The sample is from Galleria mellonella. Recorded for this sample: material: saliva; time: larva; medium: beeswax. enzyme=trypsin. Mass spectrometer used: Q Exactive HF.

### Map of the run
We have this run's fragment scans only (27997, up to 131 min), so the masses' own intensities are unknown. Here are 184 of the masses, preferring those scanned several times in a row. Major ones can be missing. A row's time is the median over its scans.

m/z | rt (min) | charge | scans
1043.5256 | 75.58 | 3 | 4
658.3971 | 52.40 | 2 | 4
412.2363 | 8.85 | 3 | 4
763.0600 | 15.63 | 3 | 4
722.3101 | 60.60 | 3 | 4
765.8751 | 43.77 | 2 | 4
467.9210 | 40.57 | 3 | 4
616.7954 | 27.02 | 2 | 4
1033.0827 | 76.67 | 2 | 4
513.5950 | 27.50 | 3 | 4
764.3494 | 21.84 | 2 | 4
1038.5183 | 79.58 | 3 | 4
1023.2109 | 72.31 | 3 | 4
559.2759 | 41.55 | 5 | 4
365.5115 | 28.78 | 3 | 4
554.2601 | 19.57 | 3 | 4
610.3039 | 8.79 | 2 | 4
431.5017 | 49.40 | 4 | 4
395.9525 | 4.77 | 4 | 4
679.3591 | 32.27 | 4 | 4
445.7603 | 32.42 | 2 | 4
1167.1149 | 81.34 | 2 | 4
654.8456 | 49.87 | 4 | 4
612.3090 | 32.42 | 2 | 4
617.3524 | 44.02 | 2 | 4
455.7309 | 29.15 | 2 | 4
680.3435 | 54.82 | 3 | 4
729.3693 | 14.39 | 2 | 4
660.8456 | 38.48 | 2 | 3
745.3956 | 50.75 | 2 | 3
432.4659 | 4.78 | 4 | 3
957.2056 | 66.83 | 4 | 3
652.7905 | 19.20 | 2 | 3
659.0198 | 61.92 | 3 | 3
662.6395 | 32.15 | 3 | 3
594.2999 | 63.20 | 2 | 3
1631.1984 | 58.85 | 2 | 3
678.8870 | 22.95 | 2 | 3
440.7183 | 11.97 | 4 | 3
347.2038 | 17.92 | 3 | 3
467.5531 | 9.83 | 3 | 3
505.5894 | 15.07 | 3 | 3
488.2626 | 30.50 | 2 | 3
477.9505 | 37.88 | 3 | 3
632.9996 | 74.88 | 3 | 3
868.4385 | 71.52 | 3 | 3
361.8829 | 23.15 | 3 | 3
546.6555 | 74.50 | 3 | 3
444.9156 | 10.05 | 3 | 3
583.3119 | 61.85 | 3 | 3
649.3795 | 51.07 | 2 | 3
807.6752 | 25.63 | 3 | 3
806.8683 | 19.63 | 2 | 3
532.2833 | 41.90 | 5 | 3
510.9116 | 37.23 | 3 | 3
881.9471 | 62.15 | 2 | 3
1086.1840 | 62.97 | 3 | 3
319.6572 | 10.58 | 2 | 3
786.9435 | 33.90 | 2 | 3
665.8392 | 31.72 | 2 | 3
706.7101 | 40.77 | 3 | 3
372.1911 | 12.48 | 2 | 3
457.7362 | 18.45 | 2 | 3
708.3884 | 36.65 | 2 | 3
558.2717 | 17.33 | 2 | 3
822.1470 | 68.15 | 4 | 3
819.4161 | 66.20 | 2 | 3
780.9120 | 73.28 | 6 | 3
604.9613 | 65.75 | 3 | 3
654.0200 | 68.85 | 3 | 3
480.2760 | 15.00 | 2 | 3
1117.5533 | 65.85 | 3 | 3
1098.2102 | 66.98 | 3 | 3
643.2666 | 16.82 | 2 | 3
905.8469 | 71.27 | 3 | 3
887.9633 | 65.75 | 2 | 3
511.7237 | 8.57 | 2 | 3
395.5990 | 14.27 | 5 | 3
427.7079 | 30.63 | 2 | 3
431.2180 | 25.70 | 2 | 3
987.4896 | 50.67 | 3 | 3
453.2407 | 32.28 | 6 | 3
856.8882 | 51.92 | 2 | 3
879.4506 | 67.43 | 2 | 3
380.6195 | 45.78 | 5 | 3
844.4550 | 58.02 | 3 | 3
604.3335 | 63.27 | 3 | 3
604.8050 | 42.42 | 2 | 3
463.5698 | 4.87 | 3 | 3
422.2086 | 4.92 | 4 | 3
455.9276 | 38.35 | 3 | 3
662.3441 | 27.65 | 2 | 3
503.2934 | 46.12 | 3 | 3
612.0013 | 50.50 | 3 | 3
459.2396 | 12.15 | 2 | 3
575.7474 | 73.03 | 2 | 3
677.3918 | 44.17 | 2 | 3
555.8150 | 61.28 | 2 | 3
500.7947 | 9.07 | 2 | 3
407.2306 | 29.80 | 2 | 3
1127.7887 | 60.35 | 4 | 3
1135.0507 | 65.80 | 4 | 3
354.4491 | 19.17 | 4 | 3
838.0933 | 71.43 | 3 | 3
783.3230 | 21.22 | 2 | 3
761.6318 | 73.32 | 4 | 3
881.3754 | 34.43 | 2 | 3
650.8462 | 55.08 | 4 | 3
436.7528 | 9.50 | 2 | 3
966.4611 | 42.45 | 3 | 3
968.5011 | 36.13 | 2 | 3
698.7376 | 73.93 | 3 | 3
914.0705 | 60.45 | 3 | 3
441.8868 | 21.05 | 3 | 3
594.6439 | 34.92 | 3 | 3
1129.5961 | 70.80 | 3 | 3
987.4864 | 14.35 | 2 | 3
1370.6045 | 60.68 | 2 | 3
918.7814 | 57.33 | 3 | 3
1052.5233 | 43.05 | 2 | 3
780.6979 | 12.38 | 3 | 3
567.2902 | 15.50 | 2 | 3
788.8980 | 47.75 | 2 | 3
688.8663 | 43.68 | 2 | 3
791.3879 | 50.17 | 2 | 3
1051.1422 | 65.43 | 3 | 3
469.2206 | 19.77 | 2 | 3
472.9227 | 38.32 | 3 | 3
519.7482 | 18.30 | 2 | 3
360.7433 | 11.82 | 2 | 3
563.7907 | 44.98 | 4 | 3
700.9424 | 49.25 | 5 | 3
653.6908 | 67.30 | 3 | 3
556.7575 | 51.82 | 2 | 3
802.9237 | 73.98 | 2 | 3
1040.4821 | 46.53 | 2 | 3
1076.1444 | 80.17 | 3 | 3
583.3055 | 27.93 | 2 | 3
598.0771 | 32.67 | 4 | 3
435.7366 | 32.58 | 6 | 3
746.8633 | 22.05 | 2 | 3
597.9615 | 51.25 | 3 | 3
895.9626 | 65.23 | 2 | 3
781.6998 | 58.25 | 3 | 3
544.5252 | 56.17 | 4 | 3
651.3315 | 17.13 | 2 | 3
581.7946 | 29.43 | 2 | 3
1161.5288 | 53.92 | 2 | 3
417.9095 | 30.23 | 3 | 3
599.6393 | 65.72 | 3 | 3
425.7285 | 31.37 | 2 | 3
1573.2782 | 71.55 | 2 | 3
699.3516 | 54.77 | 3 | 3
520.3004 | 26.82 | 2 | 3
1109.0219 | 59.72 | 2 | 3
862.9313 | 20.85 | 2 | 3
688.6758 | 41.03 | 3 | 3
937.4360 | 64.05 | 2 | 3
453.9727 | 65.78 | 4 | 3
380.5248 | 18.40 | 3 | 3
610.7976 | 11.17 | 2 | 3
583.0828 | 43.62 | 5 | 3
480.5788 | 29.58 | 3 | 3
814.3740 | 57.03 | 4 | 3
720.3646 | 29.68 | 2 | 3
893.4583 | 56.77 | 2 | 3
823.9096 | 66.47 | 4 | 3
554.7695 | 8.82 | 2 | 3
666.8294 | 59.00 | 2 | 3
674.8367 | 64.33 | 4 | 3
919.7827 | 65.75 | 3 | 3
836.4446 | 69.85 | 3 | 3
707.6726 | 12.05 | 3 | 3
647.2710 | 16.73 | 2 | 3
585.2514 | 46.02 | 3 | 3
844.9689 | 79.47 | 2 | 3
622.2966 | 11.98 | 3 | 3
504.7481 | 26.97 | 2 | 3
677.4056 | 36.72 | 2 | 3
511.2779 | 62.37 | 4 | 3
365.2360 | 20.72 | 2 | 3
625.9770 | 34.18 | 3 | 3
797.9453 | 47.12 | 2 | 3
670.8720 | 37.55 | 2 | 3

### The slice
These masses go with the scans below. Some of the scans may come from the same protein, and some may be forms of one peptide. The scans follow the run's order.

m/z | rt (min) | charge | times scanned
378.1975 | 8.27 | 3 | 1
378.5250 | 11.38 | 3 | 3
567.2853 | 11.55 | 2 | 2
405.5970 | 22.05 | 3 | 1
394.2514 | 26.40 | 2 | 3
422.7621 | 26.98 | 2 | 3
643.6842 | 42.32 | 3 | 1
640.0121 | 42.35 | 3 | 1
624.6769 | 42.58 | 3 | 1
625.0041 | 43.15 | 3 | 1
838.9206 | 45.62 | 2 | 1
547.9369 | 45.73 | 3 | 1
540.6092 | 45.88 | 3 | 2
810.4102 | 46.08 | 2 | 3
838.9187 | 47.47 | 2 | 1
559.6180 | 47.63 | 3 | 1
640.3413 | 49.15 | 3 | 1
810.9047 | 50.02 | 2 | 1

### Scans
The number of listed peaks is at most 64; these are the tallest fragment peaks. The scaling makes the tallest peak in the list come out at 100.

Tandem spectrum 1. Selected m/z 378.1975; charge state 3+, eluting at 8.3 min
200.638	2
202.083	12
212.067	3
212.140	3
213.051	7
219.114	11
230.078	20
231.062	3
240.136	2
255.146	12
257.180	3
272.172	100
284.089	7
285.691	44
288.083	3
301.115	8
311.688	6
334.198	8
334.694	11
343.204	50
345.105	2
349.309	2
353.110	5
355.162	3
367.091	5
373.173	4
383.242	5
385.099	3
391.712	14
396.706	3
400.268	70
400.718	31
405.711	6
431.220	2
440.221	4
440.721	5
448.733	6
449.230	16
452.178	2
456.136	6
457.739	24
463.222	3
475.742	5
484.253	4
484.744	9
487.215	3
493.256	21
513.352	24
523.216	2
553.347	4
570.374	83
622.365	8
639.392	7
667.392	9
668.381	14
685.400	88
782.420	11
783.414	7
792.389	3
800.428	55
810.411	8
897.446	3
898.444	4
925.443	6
Likeliest peptide: FANDN[Deamidated]GIKPR [very strong]
Source protein: Apolipophorin isoform X1 (LOC113521068, A0A6J1X726)
Identified fragments: 200.64 y3++ | 202.08 int. ND-CO | 219.11 b2 | 230.08 int. ND | 231.06 int. DN[Deamidated] | 255.15 y2-NH3 | 257.18 y4++ | 272.17 y2 | 285.69 y5++ | 288.08 int. DN[Deamidated]G | 301.12 int. AND | 334.69 y6-NH3++ | 343.20 y6++ | 345.11 int. NDN[Deamidated] | 383.24 y3-NH3 | 391.71 y7-H2O++ | 400.27 y3 | 400.72 y7++ | 448.73 y8-H2O++ | 449.23 y8-NH3++ | 457.74 y8++ | 484.25 y9-H2O++ | 484.74 y9-NH3++ | 493.26 y9++ | 513.35 y4 | 553.35 y5-NH3 | 570.37 y5 | 668.38 y6-NH3 | 685.40 y6 | 782.42 y7-H2O | 800.43 y7 | 897.45 y8-NH3

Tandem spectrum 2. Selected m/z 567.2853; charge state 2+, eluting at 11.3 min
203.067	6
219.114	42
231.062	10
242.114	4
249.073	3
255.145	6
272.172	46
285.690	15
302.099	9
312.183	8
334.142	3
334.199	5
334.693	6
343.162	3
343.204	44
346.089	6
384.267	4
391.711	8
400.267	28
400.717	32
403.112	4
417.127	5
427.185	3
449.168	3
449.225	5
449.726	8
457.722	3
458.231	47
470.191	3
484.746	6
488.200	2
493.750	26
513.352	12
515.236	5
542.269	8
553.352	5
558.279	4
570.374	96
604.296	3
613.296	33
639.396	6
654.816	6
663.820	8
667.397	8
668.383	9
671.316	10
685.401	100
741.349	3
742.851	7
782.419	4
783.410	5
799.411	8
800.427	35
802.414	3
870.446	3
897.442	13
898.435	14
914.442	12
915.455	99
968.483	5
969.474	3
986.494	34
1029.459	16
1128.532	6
Compared with scan 1, this peptide measures about 0.99 Da heavier. Recurring here: that scan's y3, y4, y5, y5++, y6, y6++, y7 and y7++. Shifted by that mass, divided by the ion's charge: that scan's y8++ to 458.23, y9++ to 493.75.
Likeliest peptide: FAN[Deamidated]DN[Deamidated]GIKPR [very strong]
Source protein: Apolipophorin isoform X1 (LOC113521068, A0A6J1X726)
Identified fragments: 203.07 int. N[Deamidated]D-CO | 219.11 b2 | 231.06 int. N[Deamidated]D | 255.15 y2-NH3 | 272.17 y2 | 285.69 y5++ | 302.10 int. AN[Deamidated]D | 334.14 b3 | 334.69 y6-NH3++ | 343.20 y6++ | 346.09 int. N[Deamidated]DN[Deamidated] | 391.71 y7-H2O++ | 400.27 y3 | 400.72 y7++ | 403.11 int. N[Deamidated]DN[Deamidated]G | 417.13 int. AN[Deamidated]DN[Deamidated] | 449.17 b4 | 449.23 y8-H2O++ | 458.23 y8++ | 484.75 y9-H2O++ | 493.75 y9++ | 513.35 y4 | 553.35 y5-NH3 | 558.28 precursor-H2O++ | 570.37 y5 | 685.40 y6 | 782.42 y7-H2O | 800.43 y7 | 897.44 y8-H2O | 898.44 y8-NH3 | 915.46 y8 | 968.48 y9-H2O | 969.47 y9-NH3 | 986.49 y9

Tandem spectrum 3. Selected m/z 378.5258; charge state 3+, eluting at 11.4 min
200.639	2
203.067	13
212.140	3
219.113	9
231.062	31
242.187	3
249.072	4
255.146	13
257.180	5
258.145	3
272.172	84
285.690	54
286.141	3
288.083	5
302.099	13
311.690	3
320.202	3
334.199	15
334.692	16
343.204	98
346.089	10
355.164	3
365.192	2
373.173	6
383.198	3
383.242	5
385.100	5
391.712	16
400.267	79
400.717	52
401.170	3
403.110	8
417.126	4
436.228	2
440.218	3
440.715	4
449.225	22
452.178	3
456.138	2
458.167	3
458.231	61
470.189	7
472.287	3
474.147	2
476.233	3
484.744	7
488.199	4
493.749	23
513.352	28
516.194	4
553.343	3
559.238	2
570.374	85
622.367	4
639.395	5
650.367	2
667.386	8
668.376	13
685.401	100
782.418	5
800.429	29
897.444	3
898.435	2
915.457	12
Same neutral mass as scan 2, in a different charge state and at about the same time. The peaks in common include that scan's y5++, y6, y6++, y7, y7++, y8, y8++ and y9++.
Likeliest peptide: FAN[Deamidated]DN[Deamidated]GIKPR [very strong]
Source protein: Apolipophorin isoform X1 (LOC113521068, A0A6J1X726)
Identified fragments: 200.64 y3++ | 203.07 int. N[Deamidated]D-CO | 219.11 b2 | 231.06 int. N[Deamidated]D | 242.19 int. IK | 255.15 y2-NH3 | 257.18 y4++ | 272.17 y2 | 285.69 y5++ | 286.14 int. N[Deamidated]GI | 288.08 int. DN[Deamidated]G | 302.10 int. AN[Deamidated]D | 334.69 y6-NH3++ | 343.20 y6++ | 346.09 int. N[Deamidated]DN[Deamidated] | 383.24 y3-NH3 | 391.71 y7-H2O++ | 400.27 y3 | 400.72 y7++ | 401.17 int. DN[Deamidated]GI | 403.11 int. N[Deamidated]DN[Deamidated]G | 417.13 int. AN[Deamidated]DN[Deamidated] | 449.23 y8-H2O++ | 458.23 y8++ | 484.74 y9-H2O++ | 493.75 y9++ | 513.35 y4 | 553.34 y5-NH3 | 570.37 y5 | 668.38 y6-NH3 | 685.40 y6 | 782.42 y7-H2O | 800.43 y7 | 897.44 y8-H2O | 898.44 y8-NH3 | 915.46 y8

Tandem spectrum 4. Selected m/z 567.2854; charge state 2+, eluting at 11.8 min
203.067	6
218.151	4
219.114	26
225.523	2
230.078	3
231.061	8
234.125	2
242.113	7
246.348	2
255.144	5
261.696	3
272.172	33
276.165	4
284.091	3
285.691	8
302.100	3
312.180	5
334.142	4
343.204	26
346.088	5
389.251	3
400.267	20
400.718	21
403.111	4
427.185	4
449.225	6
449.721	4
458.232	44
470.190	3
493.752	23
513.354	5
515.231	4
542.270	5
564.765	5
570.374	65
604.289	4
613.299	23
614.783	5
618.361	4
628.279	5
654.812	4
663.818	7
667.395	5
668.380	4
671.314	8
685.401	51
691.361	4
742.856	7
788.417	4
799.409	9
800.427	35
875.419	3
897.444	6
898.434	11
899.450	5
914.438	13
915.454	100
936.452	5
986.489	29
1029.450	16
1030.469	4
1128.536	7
Same precursor as scan 2. Shared peaks include that scan's y6, y6++, y7, y7++, y8, y8++, y9 and y9++.
Likeliest peptide: FAN[Deamidated]DN[Deamidated]GIKPR [very strong]
Source protein: Apolipophorin isoform X1 (LOC113521068, A0A6J1X726)
Identified fragments: 203.07 int. N[Deamidated]D-CO | 219.11 b2 | 231.06 int. N[Deamidated]D | 255.14 y2-NH3 | 272.17 y2 | 285.69 y5++ | 302.10 int. AN[Deamidated]D | 334.14 b3 | 343.20 y6++ | 346.09 int. N[Deamidated]DN[Deamidated] | 400.27 y3 | 400.72 y7++ | 403.11 int. N[Deamidated]DN[Deamidated]G | 449.23 y8-H2O++ | 449.72 y8-NH3++ | 458.23 y8++ | 493.75 y9++ | 513.35 y4 | 570.37 y5 | 668.38 y6-NH3 | 685.40 y6 | 800.43 y7 | 897.44 y8-H2O | 898.43 y8-NH3 | 915.45 y8 | 986.49 y9

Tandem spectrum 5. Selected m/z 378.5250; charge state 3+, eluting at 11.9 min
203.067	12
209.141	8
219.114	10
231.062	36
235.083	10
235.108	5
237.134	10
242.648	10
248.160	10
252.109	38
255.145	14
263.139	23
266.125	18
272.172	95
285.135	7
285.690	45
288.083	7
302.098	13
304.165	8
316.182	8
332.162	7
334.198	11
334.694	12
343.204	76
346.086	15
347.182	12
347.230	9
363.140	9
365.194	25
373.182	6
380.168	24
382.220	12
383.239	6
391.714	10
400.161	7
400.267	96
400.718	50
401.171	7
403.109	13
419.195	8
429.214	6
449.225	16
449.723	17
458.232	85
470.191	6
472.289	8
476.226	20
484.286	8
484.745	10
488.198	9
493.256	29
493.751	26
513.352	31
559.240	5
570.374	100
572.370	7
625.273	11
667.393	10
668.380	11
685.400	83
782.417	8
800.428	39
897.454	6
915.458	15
The same precursor as scan 3. Recurring here: that scan's y5++, y6, y6++, y7, y7++, y8, y8++ and y9++.
Likeliest peptide: FAN[Deamidated]DN[Deamidated]GIKPR [very strong]
Source protein: Apolipophorin isoform X1 (LOC113521068, A0A6J1X726)
Identified fragments: 203.07 int. N[Deamidated]D-CO | 219.11 b2 | 231.06 int. N[Deamidated]D | 255.15 y2-NH3 | 272.17 y2 | 285.69 y5++ | 288.08 int. DN[Deamidated]G | 302.10 int. AN[Deamidated]D | 334.69 y6-NH3++ | 343.20 y6++ | 383.24 y3-NH3 | 391.71 y7-H2O++ | 400.27 y3 | 400.72 y7++ | 401.17 int. DN[Deamidated]GI | 403.11 int. N[Deamidated]DN[Deamidated]G | 449.23 y8-H2O++ | 449.72 y8-NH3++ | 458.23 y8++ | 484.75 y9-H2O++ | 493.75 y9++ | 513.35 y4 | 570.37 y5 | 668.38 y6-NH3 | 685.40 y6 | 782.42 y7-H2O | 800.43 y7 | 915.46 y8

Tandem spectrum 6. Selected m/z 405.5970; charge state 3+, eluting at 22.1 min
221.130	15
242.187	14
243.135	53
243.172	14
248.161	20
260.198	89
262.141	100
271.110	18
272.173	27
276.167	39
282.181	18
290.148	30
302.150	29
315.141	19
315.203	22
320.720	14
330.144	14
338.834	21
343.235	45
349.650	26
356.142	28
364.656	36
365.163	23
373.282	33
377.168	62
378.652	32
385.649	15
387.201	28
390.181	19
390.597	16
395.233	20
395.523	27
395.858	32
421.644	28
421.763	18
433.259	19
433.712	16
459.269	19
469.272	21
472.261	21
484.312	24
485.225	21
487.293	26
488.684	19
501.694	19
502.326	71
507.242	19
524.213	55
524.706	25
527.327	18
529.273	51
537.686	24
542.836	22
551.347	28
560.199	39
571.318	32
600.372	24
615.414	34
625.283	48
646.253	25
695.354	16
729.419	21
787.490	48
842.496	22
Likeliest peptide: IKK[Carboxymethyl]TALELLK [weak] / IK[Carboxymethyl]KTALELLK [very weak]
Localization is not certain.
Source protein: Apolipophorin isoform X1 (LOC113521068, A0A6J1X726), if the peptide is right
Identified fragments (top candidate): 242.19 b2 | 243.17 y2-NH3 | 260.20 y2 | 373.28 y3 | 484.31 y4-H2O | 487.29 y8++ | 502.33 y4 | 542.84 y9-NH3++ | 551.35 y9++ | 600.37 b5 | 615.41 y5 | 787.49 y7 | 842.50 b7

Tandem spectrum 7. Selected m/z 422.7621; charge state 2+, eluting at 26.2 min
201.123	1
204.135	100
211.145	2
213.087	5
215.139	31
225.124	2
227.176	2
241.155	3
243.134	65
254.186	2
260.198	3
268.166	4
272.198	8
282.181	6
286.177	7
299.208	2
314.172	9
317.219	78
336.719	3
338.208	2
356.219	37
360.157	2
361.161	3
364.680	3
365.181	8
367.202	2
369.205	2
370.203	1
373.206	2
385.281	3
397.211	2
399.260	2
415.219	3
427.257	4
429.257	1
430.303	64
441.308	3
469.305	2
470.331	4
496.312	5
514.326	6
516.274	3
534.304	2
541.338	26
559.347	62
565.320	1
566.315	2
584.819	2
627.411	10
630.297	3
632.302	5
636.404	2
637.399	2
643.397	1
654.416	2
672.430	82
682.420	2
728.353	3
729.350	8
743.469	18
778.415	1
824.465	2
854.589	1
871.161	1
Likeliest peptide: no reliable match

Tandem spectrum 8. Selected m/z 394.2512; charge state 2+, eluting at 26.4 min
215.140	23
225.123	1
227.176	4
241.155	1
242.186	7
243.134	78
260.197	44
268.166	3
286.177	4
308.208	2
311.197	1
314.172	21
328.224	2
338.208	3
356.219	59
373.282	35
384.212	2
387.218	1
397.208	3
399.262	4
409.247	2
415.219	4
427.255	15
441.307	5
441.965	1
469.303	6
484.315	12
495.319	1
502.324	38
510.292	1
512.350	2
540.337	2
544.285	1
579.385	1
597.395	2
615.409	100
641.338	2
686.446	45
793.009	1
Likeliest peptide: TALELLK [very strong]
Source protein: Apolipophorin isoform X1 (LOC113521068, A0A6J1X726)
Identified fragments: 215.14 int. LE-CO | 225.12 int. LE-H2O | 227.18 int. LL | 242.19 y2-H2O | 243.13 int. LE | 260.20 y2 | 268.17 b3-H2O | 286.18 b3 | 308.21 y5++ | 314.17 int. ALE | 338.21 int. LEL-H2O | 356.22 int. LEL | 373.28 y3 | 397.21 b4-H2O | 415.22 b4 | 427.26 int. ALEL | 469.30 int. LELL | 484.32 y4-H2O | 502.32 y4 | 510.29 b5-H2O | 597.40 y5-H2O | 615.41 y5 | 686.45 y6

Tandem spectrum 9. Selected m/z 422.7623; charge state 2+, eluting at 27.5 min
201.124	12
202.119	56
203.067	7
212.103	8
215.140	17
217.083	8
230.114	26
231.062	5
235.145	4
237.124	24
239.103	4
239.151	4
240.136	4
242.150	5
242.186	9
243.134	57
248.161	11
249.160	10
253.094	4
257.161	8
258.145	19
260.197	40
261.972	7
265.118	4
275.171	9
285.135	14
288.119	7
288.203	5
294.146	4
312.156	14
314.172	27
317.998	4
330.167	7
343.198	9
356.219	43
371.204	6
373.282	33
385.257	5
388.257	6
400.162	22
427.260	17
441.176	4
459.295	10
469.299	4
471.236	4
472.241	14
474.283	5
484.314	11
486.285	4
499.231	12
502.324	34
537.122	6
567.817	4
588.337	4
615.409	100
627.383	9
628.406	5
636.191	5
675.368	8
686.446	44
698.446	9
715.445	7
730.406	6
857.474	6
Against scan 8, this peptide measures about 57.02 Da heavier. Recurring here: scan 8's y2, y3, y4, y5 and y6. Shifted by that mass: that scan's b3 to 343.20, b4 to 472.24.
Likeliest peptide: [Carbamidomethyl]-TALELLK [strong]
Source protein: Apolipophorin isoform X1 (LOC113521068, A0A6J1X726)
Identified fragments: 202.12 a2 | 212.10 b2-H2O | 215.14 int. LE-CO | 230.11 b2 | 242.19 y2-H2O | 243.13 int. LE | 260.20 y2 | 314.17 int. ALE | 343.20 b3 | 356.22 int. LEL | 373.28 y3 | 472.24 b4 | 484.31 y4-H2O | 502.32 y4 | 615.41 y5 | 686.45 y6

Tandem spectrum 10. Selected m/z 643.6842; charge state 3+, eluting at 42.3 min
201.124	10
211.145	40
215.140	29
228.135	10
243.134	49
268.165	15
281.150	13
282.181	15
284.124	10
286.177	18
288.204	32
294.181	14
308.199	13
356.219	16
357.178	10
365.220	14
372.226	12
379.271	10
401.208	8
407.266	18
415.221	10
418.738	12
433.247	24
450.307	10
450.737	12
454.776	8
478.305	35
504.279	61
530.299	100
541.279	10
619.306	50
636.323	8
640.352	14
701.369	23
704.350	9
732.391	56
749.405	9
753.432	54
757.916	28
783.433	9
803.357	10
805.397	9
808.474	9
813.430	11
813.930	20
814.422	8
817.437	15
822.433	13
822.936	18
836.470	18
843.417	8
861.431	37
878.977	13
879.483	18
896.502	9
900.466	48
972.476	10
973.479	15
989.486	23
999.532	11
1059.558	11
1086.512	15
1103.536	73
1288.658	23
Against scan 8, this peptide measures about 1141.54 Da heavier. Recurring here: that scan's b3 and b4. Shifted by that mass, divided by the ion's charge: scan 8's y5++ to 878.98 (y14++ here).
Likeliest peptide: TALELLK[Carbamidomethyl]NQELDSEIR [strong]
Source protein: Apolipophorin isoform X1 (LOC113521068, A0A6J1X726)
Identified fragments: 215.14 int. LE-CO | 243.13 int. LE | 268.17 b3-H2O | 286.18 b3 | 288.20 y2 | 356.22 int. LEL | 415.22 b4 | 504.28 y4 | 619.31 y5 | 636.32 y10-NH3++ | 701.37 y11++ | 732.39 y6 | 749.41 y12-NH3++ | 757.92 y12++ | 813.43 y13-H2O++ | 813.93 y13-NH3++ | 822.43 y13++ | 822.94 y13++ 13C | 843.42 y7-H2O | 861.43 y7 | 878.98 y14++ | 879.48 y14++ 13C | 972.48 y8-NH3 | 989.49 y8 | 1086.51 y9-NH3 | 1103.54 y9 | 1288.66 y10

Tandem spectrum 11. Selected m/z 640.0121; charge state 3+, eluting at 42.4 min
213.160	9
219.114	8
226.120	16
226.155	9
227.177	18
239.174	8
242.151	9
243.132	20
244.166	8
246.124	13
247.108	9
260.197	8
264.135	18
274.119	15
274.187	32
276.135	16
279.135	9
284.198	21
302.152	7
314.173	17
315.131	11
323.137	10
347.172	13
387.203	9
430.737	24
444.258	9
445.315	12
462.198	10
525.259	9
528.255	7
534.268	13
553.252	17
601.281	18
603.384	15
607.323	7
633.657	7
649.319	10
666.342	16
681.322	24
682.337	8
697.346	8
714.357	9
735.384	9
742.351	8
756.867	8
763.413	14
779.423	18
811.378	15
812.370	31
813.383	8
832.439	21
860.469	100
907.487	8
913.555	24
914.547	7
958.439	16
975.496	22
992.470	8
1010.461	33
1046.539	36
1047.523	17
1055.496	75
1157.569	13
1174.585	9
Likeliest peptide: VAILEAFQADPC[Carbamidomethyl]SAK[Carbamidomethyl]IK [strong]
Source protein: Apolipophorin isoform X1 (LOC113521068, A0A6J1X726)
Identified fragments: 260.20 y2 | 284.20 b3 | 314.17 int. LEA | 315.13 int. QAD | 347.17 int. AFQ | 430.74 y7++ | 445.32 y3 | 462.20 int. FQAD | 601.28 int. PC[Carbamidomethyl]SAK[Carbamidomethyl] | 603.38 y5 | 763.41 y6 | 860.47 y7 | 975.50 y8 | 1046.54 y9 | 1157.57 y10-NH3 | 1174.59 y10

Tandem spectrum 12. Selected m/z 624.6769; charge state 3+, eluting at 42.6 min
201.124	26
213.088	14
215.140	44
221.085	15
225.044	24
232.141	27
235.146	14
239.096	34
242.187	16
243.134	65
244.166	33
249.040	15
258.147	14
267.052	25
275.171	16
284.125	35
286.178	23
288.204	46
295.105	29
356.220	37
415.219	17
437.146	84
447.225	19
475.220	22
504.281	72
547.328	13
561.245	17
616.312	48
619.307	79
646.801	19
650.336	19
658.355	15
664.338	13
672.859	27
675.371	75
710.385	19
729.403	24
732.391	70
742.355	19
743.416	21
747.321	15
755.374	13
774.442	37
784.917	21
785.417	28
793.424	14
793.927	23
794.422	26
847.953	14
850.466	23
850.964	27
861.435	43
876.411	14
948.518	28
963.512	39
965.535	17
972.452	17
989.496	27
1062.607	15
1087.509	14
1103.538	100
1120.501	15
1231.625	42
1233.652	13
Relative to scan 10, the neutral mass is about 57.02 Da lighter. The peaks in common include scan 10's b4, y2, y4, y5, y6, y7, y8 and y9. Moved by the same mass, divided by the ion's charge: scan 10's y10 to 1231.63, y11++ to 672.86, y12++ to 729.40, y13++ to 793.93, y14++ to 850.47.
Likeliest peptide: TALELLKNQELDSEIR [very strong]
Source protein: Apolipophorin isoform X1 (LOC113521068, A0A6J1X726)
Identified fragments: 286.18 b3 | 288.20 y2 | 356.22 int. LEL | 415.22 b4 | 504.28 y4 | 616.31 y10++ | 619.31 y5 | 672.86 y11++ | 729.40 y12++ | 732.39 y6 | 784.92 y13-H2O++ | 785.42 y13-NH3++ | 793.93 y13++ | 794.42 y13++ 13C | 850.47 y14++ | 850.96 y14++ 13C | 861.44 y7 | 989.50 y8 | 1103.54 y9 | 1231.63 y10

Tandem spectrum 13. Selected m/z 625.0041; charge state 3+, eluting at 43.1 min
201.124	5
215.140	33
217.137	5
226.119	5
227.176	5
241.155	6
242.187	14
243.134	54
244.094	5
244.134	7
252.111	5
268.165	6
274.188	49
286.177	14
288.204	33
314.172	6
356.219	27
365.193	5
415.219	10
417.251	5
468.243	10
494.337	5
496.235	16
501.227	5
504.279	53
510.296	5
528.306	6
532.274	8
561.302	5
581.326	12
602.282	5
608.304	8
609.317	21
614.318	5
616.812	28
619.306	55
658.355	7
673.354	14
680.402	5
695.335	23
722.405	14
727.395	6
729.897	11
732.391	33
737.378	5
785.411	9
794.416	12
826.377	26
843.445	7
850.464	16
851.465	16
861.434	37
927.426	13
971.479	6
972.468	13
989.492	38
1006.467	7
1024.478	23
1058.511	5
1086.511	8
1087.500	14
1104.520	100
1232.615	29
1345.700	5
Compared with scan 12, the neutral mass is about 0.98 Da heavier. Recurring here: that scan's b3, b4, y2, y4, y5, y6, y7 and y8. Shifted by that mass, divided by the ion's charge: scan 12's y9 to 1104.52, y10 to 1232.62, y10++ to 616.81, y11++ to 673.35, y12++ to 729.90.
Likeliest peptide: TALELLKN[Deamidated]QELDSEIR [very strong]
Source protein: Apolipophorin isoform X1 (LOC113521068, A0A6J1X726)
Identified fragments: 215.14 int. LE-CO | 227.18 int. LL | 242.19 int. LK | 243.13 int. LE | 244.09 int. N[Deamidated]Q | 268.17 b3-H2O | 286.18 b3 | 288.20 y2 | 314.17 int. ALE | 356.22 int. LEL | 415.22 b4 | 417.25 y3 | 504.28 y4 | 510.30 b5-H2O | 528.31 b5 | 602.28 y5-NH3 | 608.30 y10-NH3++ | 616.81 y10++ | 619.31 y5 | 673.35 y11++ | 729.90 y12++ | 732.39 y6 | 785.41 y13-H2O++ | 794.42 y13++ | 861.43 y7 | 971.48 y8-H2O | 972.47 y8-NH3 | 989.49 y8 | 1086.51 y9-H2O | 1087.50 y9-NH3 | 1104.52 y9 | 1232.62 y10 | 1345.70 y11

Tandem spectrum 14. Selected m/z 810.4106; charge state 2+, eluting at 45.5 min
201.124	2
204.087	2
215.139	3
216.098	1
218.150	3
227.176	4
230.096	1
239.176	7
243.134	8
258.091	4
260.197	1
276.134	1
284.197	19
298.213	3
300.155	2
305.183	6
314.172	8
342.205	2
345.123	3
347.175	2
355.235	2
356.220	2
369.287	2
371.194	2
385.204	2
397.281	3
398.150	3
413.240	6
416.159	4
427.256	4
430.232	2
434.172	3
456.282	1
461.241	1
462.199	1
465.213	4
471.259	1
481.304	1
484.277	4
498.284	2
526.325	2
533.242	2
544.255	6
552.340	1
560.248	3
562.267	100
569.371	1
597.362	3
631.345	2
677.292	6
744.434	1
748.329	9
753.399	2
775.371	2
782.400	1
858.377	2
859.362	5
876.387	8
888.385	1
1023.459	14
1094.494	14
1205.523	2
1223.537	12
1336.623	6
Relative to scan 11, this peptide measures about 298.21 Da lighter. The peaks in common include that scan's b3. Shifted by that mass: scan 11's y5 to 305.18 (y3 here), y6 to 465.21 (y4 here), y7 to 562.27 (y5 here), y8 to 677.29 (y6 here), y9 to 748.33 (y7 here).
Likeliest peptide: VAILEAFQADPC[Carbamidomethyl]SAK [very strong]
Source protein: Apolipophorin isoform X1 (LOC113521068, A0A6J1X726)
Identified fragments: 201.12 y2-NH3 | 215.14 int. LE-CO | 218.15 y2 | 227.18 int. IL | 230.10 int. PC[Carbamidomethyl]-CO | 243.13 int. LE | 258.09 int. PC[Carbamidomethyl] | 276.13 int. FQ | 284.20 b3 | 298.21 int. AIL | 305.18 y3 | 314.17 int. LEA | 345.12 int. PC[Carbamidomethyl]S | 347.18 int. AFQ | 356.22 int. ILE | 369.29 a4 | 397.28 b4 | 416.16 int. PC[Carbamidomethyl]SA | 427.26 int. AILE | 461.24 int. LEAF | 462.20 int. FQAD | 465.21 y4 | 526.33 b5 | 544.26 y5-H2O | 562.27 y5 | 569.37 a6 | 597.36 b6 | 677.29 y6 | 744.43 b7 | 748.33 y7 | 858.38 y8-H2O | 859.36 y8-NH3 | 876.39 y8 | 1023.46 y9 | 1094.49 y10 | 1205.52 y11-H2O | 1223.54 y11 | 1336.62 y12

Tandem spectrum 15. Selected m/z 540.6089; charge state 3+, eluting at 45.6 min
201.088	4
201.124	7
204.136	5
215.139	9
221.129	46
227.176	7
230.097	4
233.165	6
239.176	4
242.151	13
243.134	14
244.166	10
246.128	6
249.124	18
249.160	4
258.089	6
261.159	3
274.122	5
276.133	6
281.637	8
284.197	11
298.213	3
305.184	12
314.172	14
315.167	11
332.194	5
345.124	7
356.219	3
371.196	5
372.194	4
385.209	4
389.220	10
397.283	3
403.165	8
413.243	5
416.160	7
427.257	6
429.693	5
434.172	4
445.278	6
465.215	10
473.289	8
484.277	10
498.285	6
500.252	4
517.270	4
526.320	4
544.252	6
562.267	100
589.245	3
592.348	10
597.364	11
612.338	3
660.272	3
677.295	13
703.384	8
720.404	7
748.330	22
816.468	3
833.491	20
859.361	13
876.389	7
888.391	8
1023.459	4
The same neutral mass as scan 14, at another charge and at about the same time. Shared peaks include scan 14's b6, y3, y4, y5, y6, y7, y8 and y9.
Likeliest peptide: VAILEAFQADPC[Carbamidomethyl]SAK [very strong]
Source protein: Apolipophorin isoform X1 (LOC113521068, A0A6J1X726)
Identified fragments: 201.12 y2-NH3 | 281.64 y5++ | 284.20 b3 | 298.21 int. AIL | 305.18 y3 | 314.17 int. LEA | 345.12 int. PC[Carbamidomethyl]S | 356.22 int. ILE | 397.28 b4 | 416.16 int. PC[Carbamidomethyl]SA | 427.26 int. AILE | 429.69 y8-H2O++ | 465.22 y4 | 526.32 b5 | 544.25 y5-H2O | 562.27 y5 | 597.36 b6 | 660.27 y6-NH3 | 677.30 y6 | 748.33 y7 | 859.36 y8-NH3 | 876.39 y8 | 1023.46 y9

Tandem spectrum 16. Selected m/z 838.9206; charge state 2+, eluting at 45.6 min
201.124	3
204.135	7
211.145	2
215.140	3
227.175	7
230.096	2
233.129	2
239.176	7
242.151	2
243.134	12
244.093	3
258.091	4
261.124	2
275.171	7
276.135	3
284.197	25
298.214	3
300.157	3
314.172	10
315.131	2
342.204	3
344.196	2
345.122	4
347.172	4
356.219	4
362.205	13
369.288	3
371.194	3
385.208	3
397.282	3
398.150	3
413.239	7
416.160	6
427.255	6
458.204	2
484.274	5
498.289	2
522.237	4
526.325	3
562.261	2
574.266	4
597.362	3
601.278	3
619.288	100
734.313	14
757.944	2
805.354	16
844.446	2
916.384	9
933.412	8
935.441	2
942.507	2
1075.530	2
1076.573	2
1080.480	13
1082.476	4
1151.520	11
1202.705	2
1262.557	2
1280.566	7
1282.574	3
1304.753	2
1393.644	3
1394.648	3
Likeliest peptide: unidentified

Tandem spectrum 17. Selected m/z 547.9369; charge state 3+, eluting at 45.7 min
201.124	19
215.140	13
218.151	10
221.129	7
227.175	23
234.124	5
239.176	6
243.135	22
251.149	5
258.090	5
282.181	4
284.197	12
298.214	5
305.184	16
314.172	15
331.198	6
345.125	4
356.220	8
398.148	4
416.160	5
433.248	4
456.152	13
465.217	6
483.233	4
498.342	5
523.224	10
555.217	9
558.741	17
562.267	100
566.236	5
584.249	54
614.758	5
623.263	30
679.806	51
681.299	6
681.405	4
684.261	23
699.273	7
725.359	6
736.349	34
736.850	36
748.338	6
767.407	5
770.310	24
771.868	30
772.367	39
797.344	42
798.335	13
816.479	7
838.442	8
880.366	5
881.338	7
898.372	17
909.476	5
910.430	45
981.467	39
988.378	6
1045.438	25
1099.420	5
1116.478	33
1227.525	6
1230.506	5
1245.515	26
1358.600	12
Against scan 14, this peptide measures about 21.98 Da heavier. Recurring here: that scan's b3, y2, y3, y4 and y5. Moved by the same mass: that scan's y6 to 699.27, y7 to 770.31, y8 to 898.37, y9 to 1045.44, y10 to 1116.48.
Likeliest peptide: VAILEAFQADPC[Carbamidomethyl]SAK plus a sodium ion in place of a proton (+21.982 Da), site not determined [strong]
Source protein: Apolipophorin isoform X1 (LOC113521068, A0A6J1X726)
Identified fragments: 201.12 y2-NH3 | 215.14 int. LE-CO | 218.15 y2 | 227.18 int. IL | 243.14 int. LE | 258.09 int. PC[Carbamidomethyl] | 284.20 b3 | 298.21 int. AIL | 305.18 y3 | 314.17 int. LEA | 345.13 int. PC[Carbamidomethyl]S | 356.22 int. ILE | 416.16 int. PC[Carbamidomethyl]SA | 465.22 y4 | 523.22 y9++ | 558.74 y10++ | 562.27 y5 | 614.76 y11-NH3++ | 623.26 y11++ | 679.81 y12++ | 699.27 y6 | 736.35 y13++ | 736.85 y13++ 13C | 770.31 y7 | 771.87 y14++ | 772.37 y14++ 13C | 880.37 y8-H2O | 881.34 y8-NH3 | 898.37 y8 | 1045.44 y9 | 1116.48 y10 | 1245.52 y11 | 1358.60 y12

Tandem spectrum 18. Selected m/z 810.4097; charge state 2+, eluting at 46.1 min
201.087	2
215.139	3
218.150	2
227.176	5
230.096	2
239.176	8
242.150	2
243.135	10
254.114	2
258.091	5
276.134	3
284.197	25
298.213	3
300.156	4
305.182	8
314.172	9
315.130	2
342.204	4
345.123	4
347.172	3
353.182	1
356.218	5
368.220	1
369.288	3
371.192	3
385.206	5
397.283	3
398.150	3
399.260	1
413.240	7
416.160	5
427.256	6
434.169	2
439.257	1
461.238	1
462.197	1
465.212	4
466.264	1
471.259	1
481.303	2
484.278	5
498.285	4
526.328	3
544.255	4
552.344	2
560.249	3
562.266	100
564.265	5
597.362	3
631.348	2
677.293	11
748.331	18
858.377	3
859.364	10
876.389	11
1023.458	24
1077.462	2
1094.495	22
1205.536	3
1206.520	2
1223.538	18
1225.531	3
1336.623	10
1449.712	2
The same neutral mass as scan 15, in a different charge state and at about the same time. Recurring here: scan 15's b6, y3, y4, y5, y6, y7, y8 and y9.
Likeliest peptide: VAILEAFQADPC[Carbamidomethyl]SAK [very strong]
Source protein: Apolipophorin isoform X1 (LOC113521068, A0A6J1X726)
Identified fragments: 201.09 int. EA | 215.14 int. LE-CO | 218.15 y2 | 227.18 int. IL | 230.10 int. PC[Carbamidomethyl]-CO | 243.14 int. LE | 258.09 int. PC[Carbamidomethyl] | 276.13 int. FQ | 284.20 b3 | 298.21 int. AIL | 305.18 y3 | 314.17 int. LEA | 315.13 int. QAD | 345.12 int. PC[Carbamidomethyl]S | 347.17 int. AFQ | 356.22 int. ILE | 369.29 a4 | 397.28 b4 | 416.16 int. PC[Carbamidomethyl]SA | 427.26 int. AILE | 461.24 int. LEAF | 462.20 int. FQAD | 465.21 y4 | 526.33 b5 | 544.26 y5-H2O | 562.27 y5 | 597.36 b6 | 677.29 y6 | 748.33 y7 | 858.38 y8-H2O | 859.36 y8-NH3 | 876.39 y8 | 1023.46 y9 | 1077.46 y10-NH3 | 1094.50 y10 | 1205.54 y11-H2O | 1206.52 y11-NH3 | 1223.54 y11 | 1336.62 y12 | 1449.71 y13

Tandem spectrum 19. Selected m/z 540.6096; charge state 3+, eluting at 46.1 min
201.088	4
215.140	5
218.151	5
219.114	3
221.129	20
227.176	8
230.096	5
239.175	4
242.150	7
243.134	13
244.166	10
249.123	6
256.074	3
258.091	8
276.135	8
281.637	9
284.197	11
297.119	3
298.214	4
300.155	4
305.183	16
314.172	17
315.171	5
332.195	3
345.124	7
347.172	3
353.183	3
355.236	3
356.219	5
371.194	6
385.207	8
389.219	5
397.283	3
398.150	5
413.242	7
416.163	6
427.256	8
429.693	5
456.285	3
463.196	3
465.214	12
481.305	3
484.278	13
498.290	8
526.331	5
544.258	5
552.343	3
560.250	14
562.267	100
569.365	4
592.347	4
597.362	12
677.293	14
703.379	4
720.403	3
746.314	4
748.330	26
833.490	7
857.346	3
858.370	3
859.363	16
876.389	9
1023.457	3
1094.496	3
The same neutral mass as scan 14, in a different charge state. Shared peaks include that scan's y3, y4, y5, y6, y7, y8, y9 and y10.
Likeliest peptide: VAILEAFQADPC[Carbamidomethyl]SAK [very strong]
Source protein: Apolipophorin isoform X1 (LOC113521068, A0A6J1X726)
Identified fragments: 201.09 int. EA | 215.14 int. LE-CO | 218.15 y2 | 219.11 int. AF | 227.18 int. IL | 230.10 int. PC[Carbamidomethyl]-CO | 243.13 int. LE | 258.09 int. PC[Carbamidomethyl] | 276.14 int. FQ | 281.64 y5++ | 284.20 b3 | 298.21 int. AIL | 305.18 y3 | 314.17 int. LEA | 345.12 int. PC[Carbamidomethyl]S | 347.17 int. AFQ | 356.22 int. ILE | 397.28 b4 | 416.16 int. PC[Carbamidomethyl]SA | 427.26 int. AILE | 429.69 y8-H2O++ | 465.21 y4 | 544.26 y5-H2O | 562.27 y5 | 569.37 a6 | 597.36 b6 | 677.29 y6 | 748.33 y7 | 859.36 y8-NH3 | 876.39 y8 | 1023.46 y9 | 1094.50 y10

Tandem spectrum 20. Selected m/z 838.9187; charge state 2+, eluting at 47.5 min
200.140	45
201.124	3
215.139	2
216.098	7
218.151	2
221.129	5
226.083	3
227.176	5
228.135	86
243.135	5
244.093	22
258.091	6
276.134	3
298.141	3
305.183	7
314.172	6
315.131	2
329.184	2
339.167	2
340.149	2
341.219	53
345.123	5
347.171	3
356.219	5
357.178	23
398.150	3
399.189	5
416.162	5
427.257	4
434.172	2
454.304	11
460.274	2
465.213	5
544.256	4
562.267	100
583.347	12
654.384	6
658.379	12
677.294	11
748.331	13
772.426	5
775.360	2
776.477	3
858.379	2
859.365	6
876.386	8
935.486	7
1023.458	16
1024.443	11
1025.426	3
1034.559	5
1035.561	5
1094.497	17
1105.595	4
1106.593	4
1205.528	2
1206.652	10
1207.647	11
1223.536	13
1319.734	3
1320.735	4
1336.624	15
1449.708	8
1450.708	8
Relative to scan 19, the neutral mass is about 57.02 Da heavier. The peaks in common include that scan's y3, y4, y5, y6, y7, y8, y9 and y10. Shifted by that mass: scan 19's b3 to 341.22, b4 to 454.30, b6 to 654.38.
Likeliest peptide: [Carbamidomethyl]-VAILEAFQADPC[Carbamidomethyl]SAK [moderate]
Source protein: Apolipophorin isoform X1 (LOC113521068, A0A6J1X726), if the peptide is right
Identified fragments: 200.14 a2 | 201.12 y2-NH3 | 215.14 int. LE-CO | 218.15 y2 | 227.18 int. IL | 228.14 b2 | 243.14 int. LE | 258.09 int. PC[Carbamidomethyl] | 276.13 int. FQ | 305.18 y3 | 314.17 int. LEA | 315.13 int. QAD | 341.22 b3 | 345.12 int. PC[Carbamidomethyl]S | 347.17 int. AFQ | 356.22 int. ILE | 416.16 int. PC[Carbamidomethyl]SA | 427.26 int. AILE | 454.30 b4 | 465.21 y4 | 544.26 y5-H2O | 562.27 y5 | 583.35 b5 | 654.38 b6 | 677.29 y6 | 748.33 y7 | 858.38 y8-H2O | 859.37 y8-NH3 | 876.39 y8 | 1023.46 y9 | 1094.50 y10 | 1205.53 y11-H2O | 1223.54 y11 | 1336.62 y12 | 1449.71 y13 | 1450.71 y13 13C

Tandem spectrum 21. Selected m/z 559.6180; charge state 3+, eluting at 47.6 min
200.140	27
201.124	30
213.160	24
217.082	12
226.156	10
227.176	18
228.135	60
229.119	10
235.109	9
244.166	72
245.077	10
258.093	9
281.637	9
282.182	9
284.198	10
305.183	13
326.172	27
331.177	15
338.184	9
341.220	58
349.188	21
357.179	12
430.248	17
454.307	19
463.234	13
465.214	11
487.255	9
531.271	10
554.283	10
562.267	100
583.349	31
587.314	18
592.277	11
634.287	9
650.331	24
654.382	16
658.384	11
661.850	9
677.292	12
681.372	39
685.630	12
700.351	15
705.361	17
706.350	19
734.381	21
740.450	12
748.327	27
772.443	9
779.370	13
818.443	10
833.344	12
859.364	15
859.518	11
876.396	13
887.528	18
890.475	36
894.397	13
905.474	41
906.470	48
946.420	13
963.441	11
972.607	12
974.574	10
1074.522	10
Against scan 19, the neutral mass is about 57.03 Da heavier. Recurring here: scan 19's y3, y4, y5, y5++, y6, y7 and y8. Moved by the same mass: that scan's b3 to 341.22, b4 to 454.31, b6 to 654.38.
Likeliest peptide: [Carbamidomethyl]-VAILEAFQADPC[Carbamidomethyl]SAK [moderate]
Source protein: Apolipophorin isoform X1 (LOC113521068, A0A6J1X726), if the peptide is right
Identified fragments: 200.14 a2 | 201.12 y2-NH3 | 228.14 b2 | 281.64 y5++ | 305.18 y3 | 341.22 b3 | 454.31 b4 | 465.21 y4 | 562.27 y5 | 583.35 b5 | 654.38 b6 | 677.29 y6 | 748.33 y7 | 859.36 y8-NH3 | 876.40 y8

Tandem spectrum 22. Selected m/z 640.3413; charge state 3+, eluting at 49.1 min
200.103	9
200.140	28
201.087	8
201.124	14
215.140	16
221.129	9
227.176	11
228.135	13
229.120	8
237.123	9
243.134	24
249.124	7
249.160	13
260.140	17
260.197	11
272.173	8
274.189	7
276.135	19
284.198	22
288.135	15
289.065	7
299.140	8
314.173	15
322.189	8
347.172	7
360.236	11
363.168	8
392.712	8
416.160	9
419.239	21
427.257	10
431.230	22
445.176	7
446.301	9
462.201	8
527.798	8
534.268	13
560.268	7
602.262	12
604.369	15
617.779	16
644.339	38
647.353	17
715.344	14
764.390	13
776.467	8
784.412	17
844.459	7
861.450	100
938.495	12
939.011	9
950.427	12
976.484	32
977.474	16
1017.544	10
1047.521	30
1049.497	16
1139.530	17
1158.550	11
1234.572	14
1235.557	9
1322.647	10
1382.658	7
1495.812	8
Relative to scan 11, this peptide measures about 0.99 Da heavier. Shared peaks include that scan's b3 and y2. Shifted by that mass, divided by the ion's charge: scan 11's y3 to 446.30, y5 to 604.37, y6 to 764.39, y7 to 861.45, y7++ to 431.23.
Likeliest peptide: VAILEAFQADPC[Carbamidomethyl]SAK[Carboxymethyl]IK [moderate]
Source protein: Apolipophorin isoform X1 (LOC113521068, A0A6J1X726), if the peptide is right
Identified fragments: 215.14 y3-NH3++ | 260.20 y2 | 284.20 b3 | 314.17 int. LEA | 347.17 int. AFQ | 416.16 int. PC[Carbamidomethyl]SA | 427.26 int. AILE | 431.23 y7++ | 446.30 y3 | 462.20 int. FQAD | 602.26 int. PC[Carbamidomethyl]SAK[Carboxymethyl] | 604.37 y5 | 715.34 int. PC[Carbamidomethyl]SAK[Carboxymethyl]I | 764.39 y6 | 861.45 y7 | 976.48 y8 | 1047.52 y9 | 1158.55 y10-NH3 | 1322.65 y11

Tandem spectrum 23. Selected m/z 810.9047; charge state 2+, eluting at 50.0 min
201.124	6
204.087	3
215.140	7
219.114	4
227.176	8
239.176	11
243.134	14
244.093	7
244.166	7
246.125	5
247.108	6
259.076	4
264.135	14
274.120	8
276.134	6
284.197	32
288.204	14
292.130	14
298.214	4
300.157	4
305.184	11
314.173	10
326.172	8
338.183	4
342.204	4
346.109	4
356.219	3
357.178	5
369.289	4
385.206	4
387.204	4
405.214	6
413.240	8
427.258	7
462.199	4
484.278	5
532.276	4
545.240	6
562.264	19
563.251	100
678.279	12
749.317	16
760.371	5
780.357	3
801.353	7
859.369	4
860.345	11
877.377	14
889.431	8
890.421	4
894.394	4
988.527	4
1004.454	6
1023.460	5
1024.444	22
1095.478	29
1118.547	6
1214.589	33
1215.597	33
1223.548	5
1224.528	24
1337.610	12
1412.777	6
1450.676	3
Likeliest peptide: no reliable match

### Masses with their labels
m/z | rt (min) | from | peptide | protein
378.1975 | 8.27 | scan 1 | FANDN[Deamidated]GIKPR | Apolipophorin isoform X1 (A0A6J1X726)
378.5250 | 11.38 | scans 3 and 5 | FAN[Deamidated]DN[Deamidated]GIKPR | Apolipophorin isoform X1 (A0A6J1X726)
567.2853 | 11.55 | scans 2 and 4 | FAN[Deamidated]DN[Deamidated]GIKPR | Apolipophorin isoform X1 (A0A6J1X726)
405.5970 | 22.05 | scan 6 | IKK[Carboxymethyl]TALELLK (uncertain) | Apolipophorin isoform X1 (A0A6J1X726), if the peptide is right
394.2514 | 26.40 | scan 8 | TALELLK | Apolipophorin isoform X1 (A0A6J1X726)
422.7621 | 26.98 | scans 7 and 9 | [Carbamidomethyl]-TALELLK | Apolipophorin isoform X1 (A0A6J1X726)
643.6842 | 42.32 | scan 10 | TALELLK[Carbamidomethyl]NQELDSEIR | Apolipophorin isoform X1 (A0A6J1X726)
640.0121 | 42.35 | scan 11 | VAILEAFQADPC[Carbamidomethyl]SAK[Carbamidomethyl]IK | Apolipophorin isoform X1 (A0A6J1X726)
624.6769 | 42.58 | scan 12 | TALELLKNQELDSEIR | Apolipophorin isoform X1 (A0A6J1X726)
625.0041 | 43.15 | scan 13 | TALELLKN[Deamidated]QELDSEIR | Apolipophorin isoform X1 (A0A6J1X726)
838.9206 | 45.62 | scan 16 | unlabelled | -
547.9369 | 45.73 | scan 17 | VAILEAFQADPC[Carbamidomethyl]SAK plus a sodium ion in place of a proton (+21.982 Da), site not determined | Apolipophorin isoform X1 (A0A6J1X726)
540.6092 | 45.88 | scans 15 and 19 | VAILEAFQADPC[Carbamidomethyl]SAK | Apolipophorin isoform X1 (A0A6J1X726)
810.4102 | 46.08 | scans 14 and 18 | VAILEAFQADPC[Carbamidomethyl]SAK | Apolipophorin isoform X1 (A0A6J1X726)
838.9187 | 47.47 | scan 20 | [Carbamidomethyl]-VAILEAFQADPC[Carbamidomethyl]SAK (uncertain) | Apolipophorin isoform X1 (A0A6J1X726), if the peptide is right
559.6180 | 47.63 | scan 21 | [Carbamidomethyl]-VAILEAFQADPC[Carbamidomethyl]SAK (uncertain) | Apolipophorin isoform X1 (A0A6J1X726), if the peptide is right
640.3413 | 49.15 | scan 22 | VAILEAFQADPC[Carbamidomethyl]SAK[Carboxymethyl]IK (uncertain) | Apolipophorin isoform X1 (A0A6J1X726), if the peptide is right
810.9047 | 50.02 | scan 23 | unlabelled | -

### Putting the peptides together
- Scans 1, 2, 3, 4, 5, 8, 9, 10, 11, 12, 13, 14, 15, 17, 18 and 19: 5 peptides of Apolipophorin isoform X1 (LOC113521068, A0A6J1X726). These scans cover residues 489-498, 501-517 and 519-534 of its 3305 residues. Scans 6, 20, 21 and 22 may belong here too.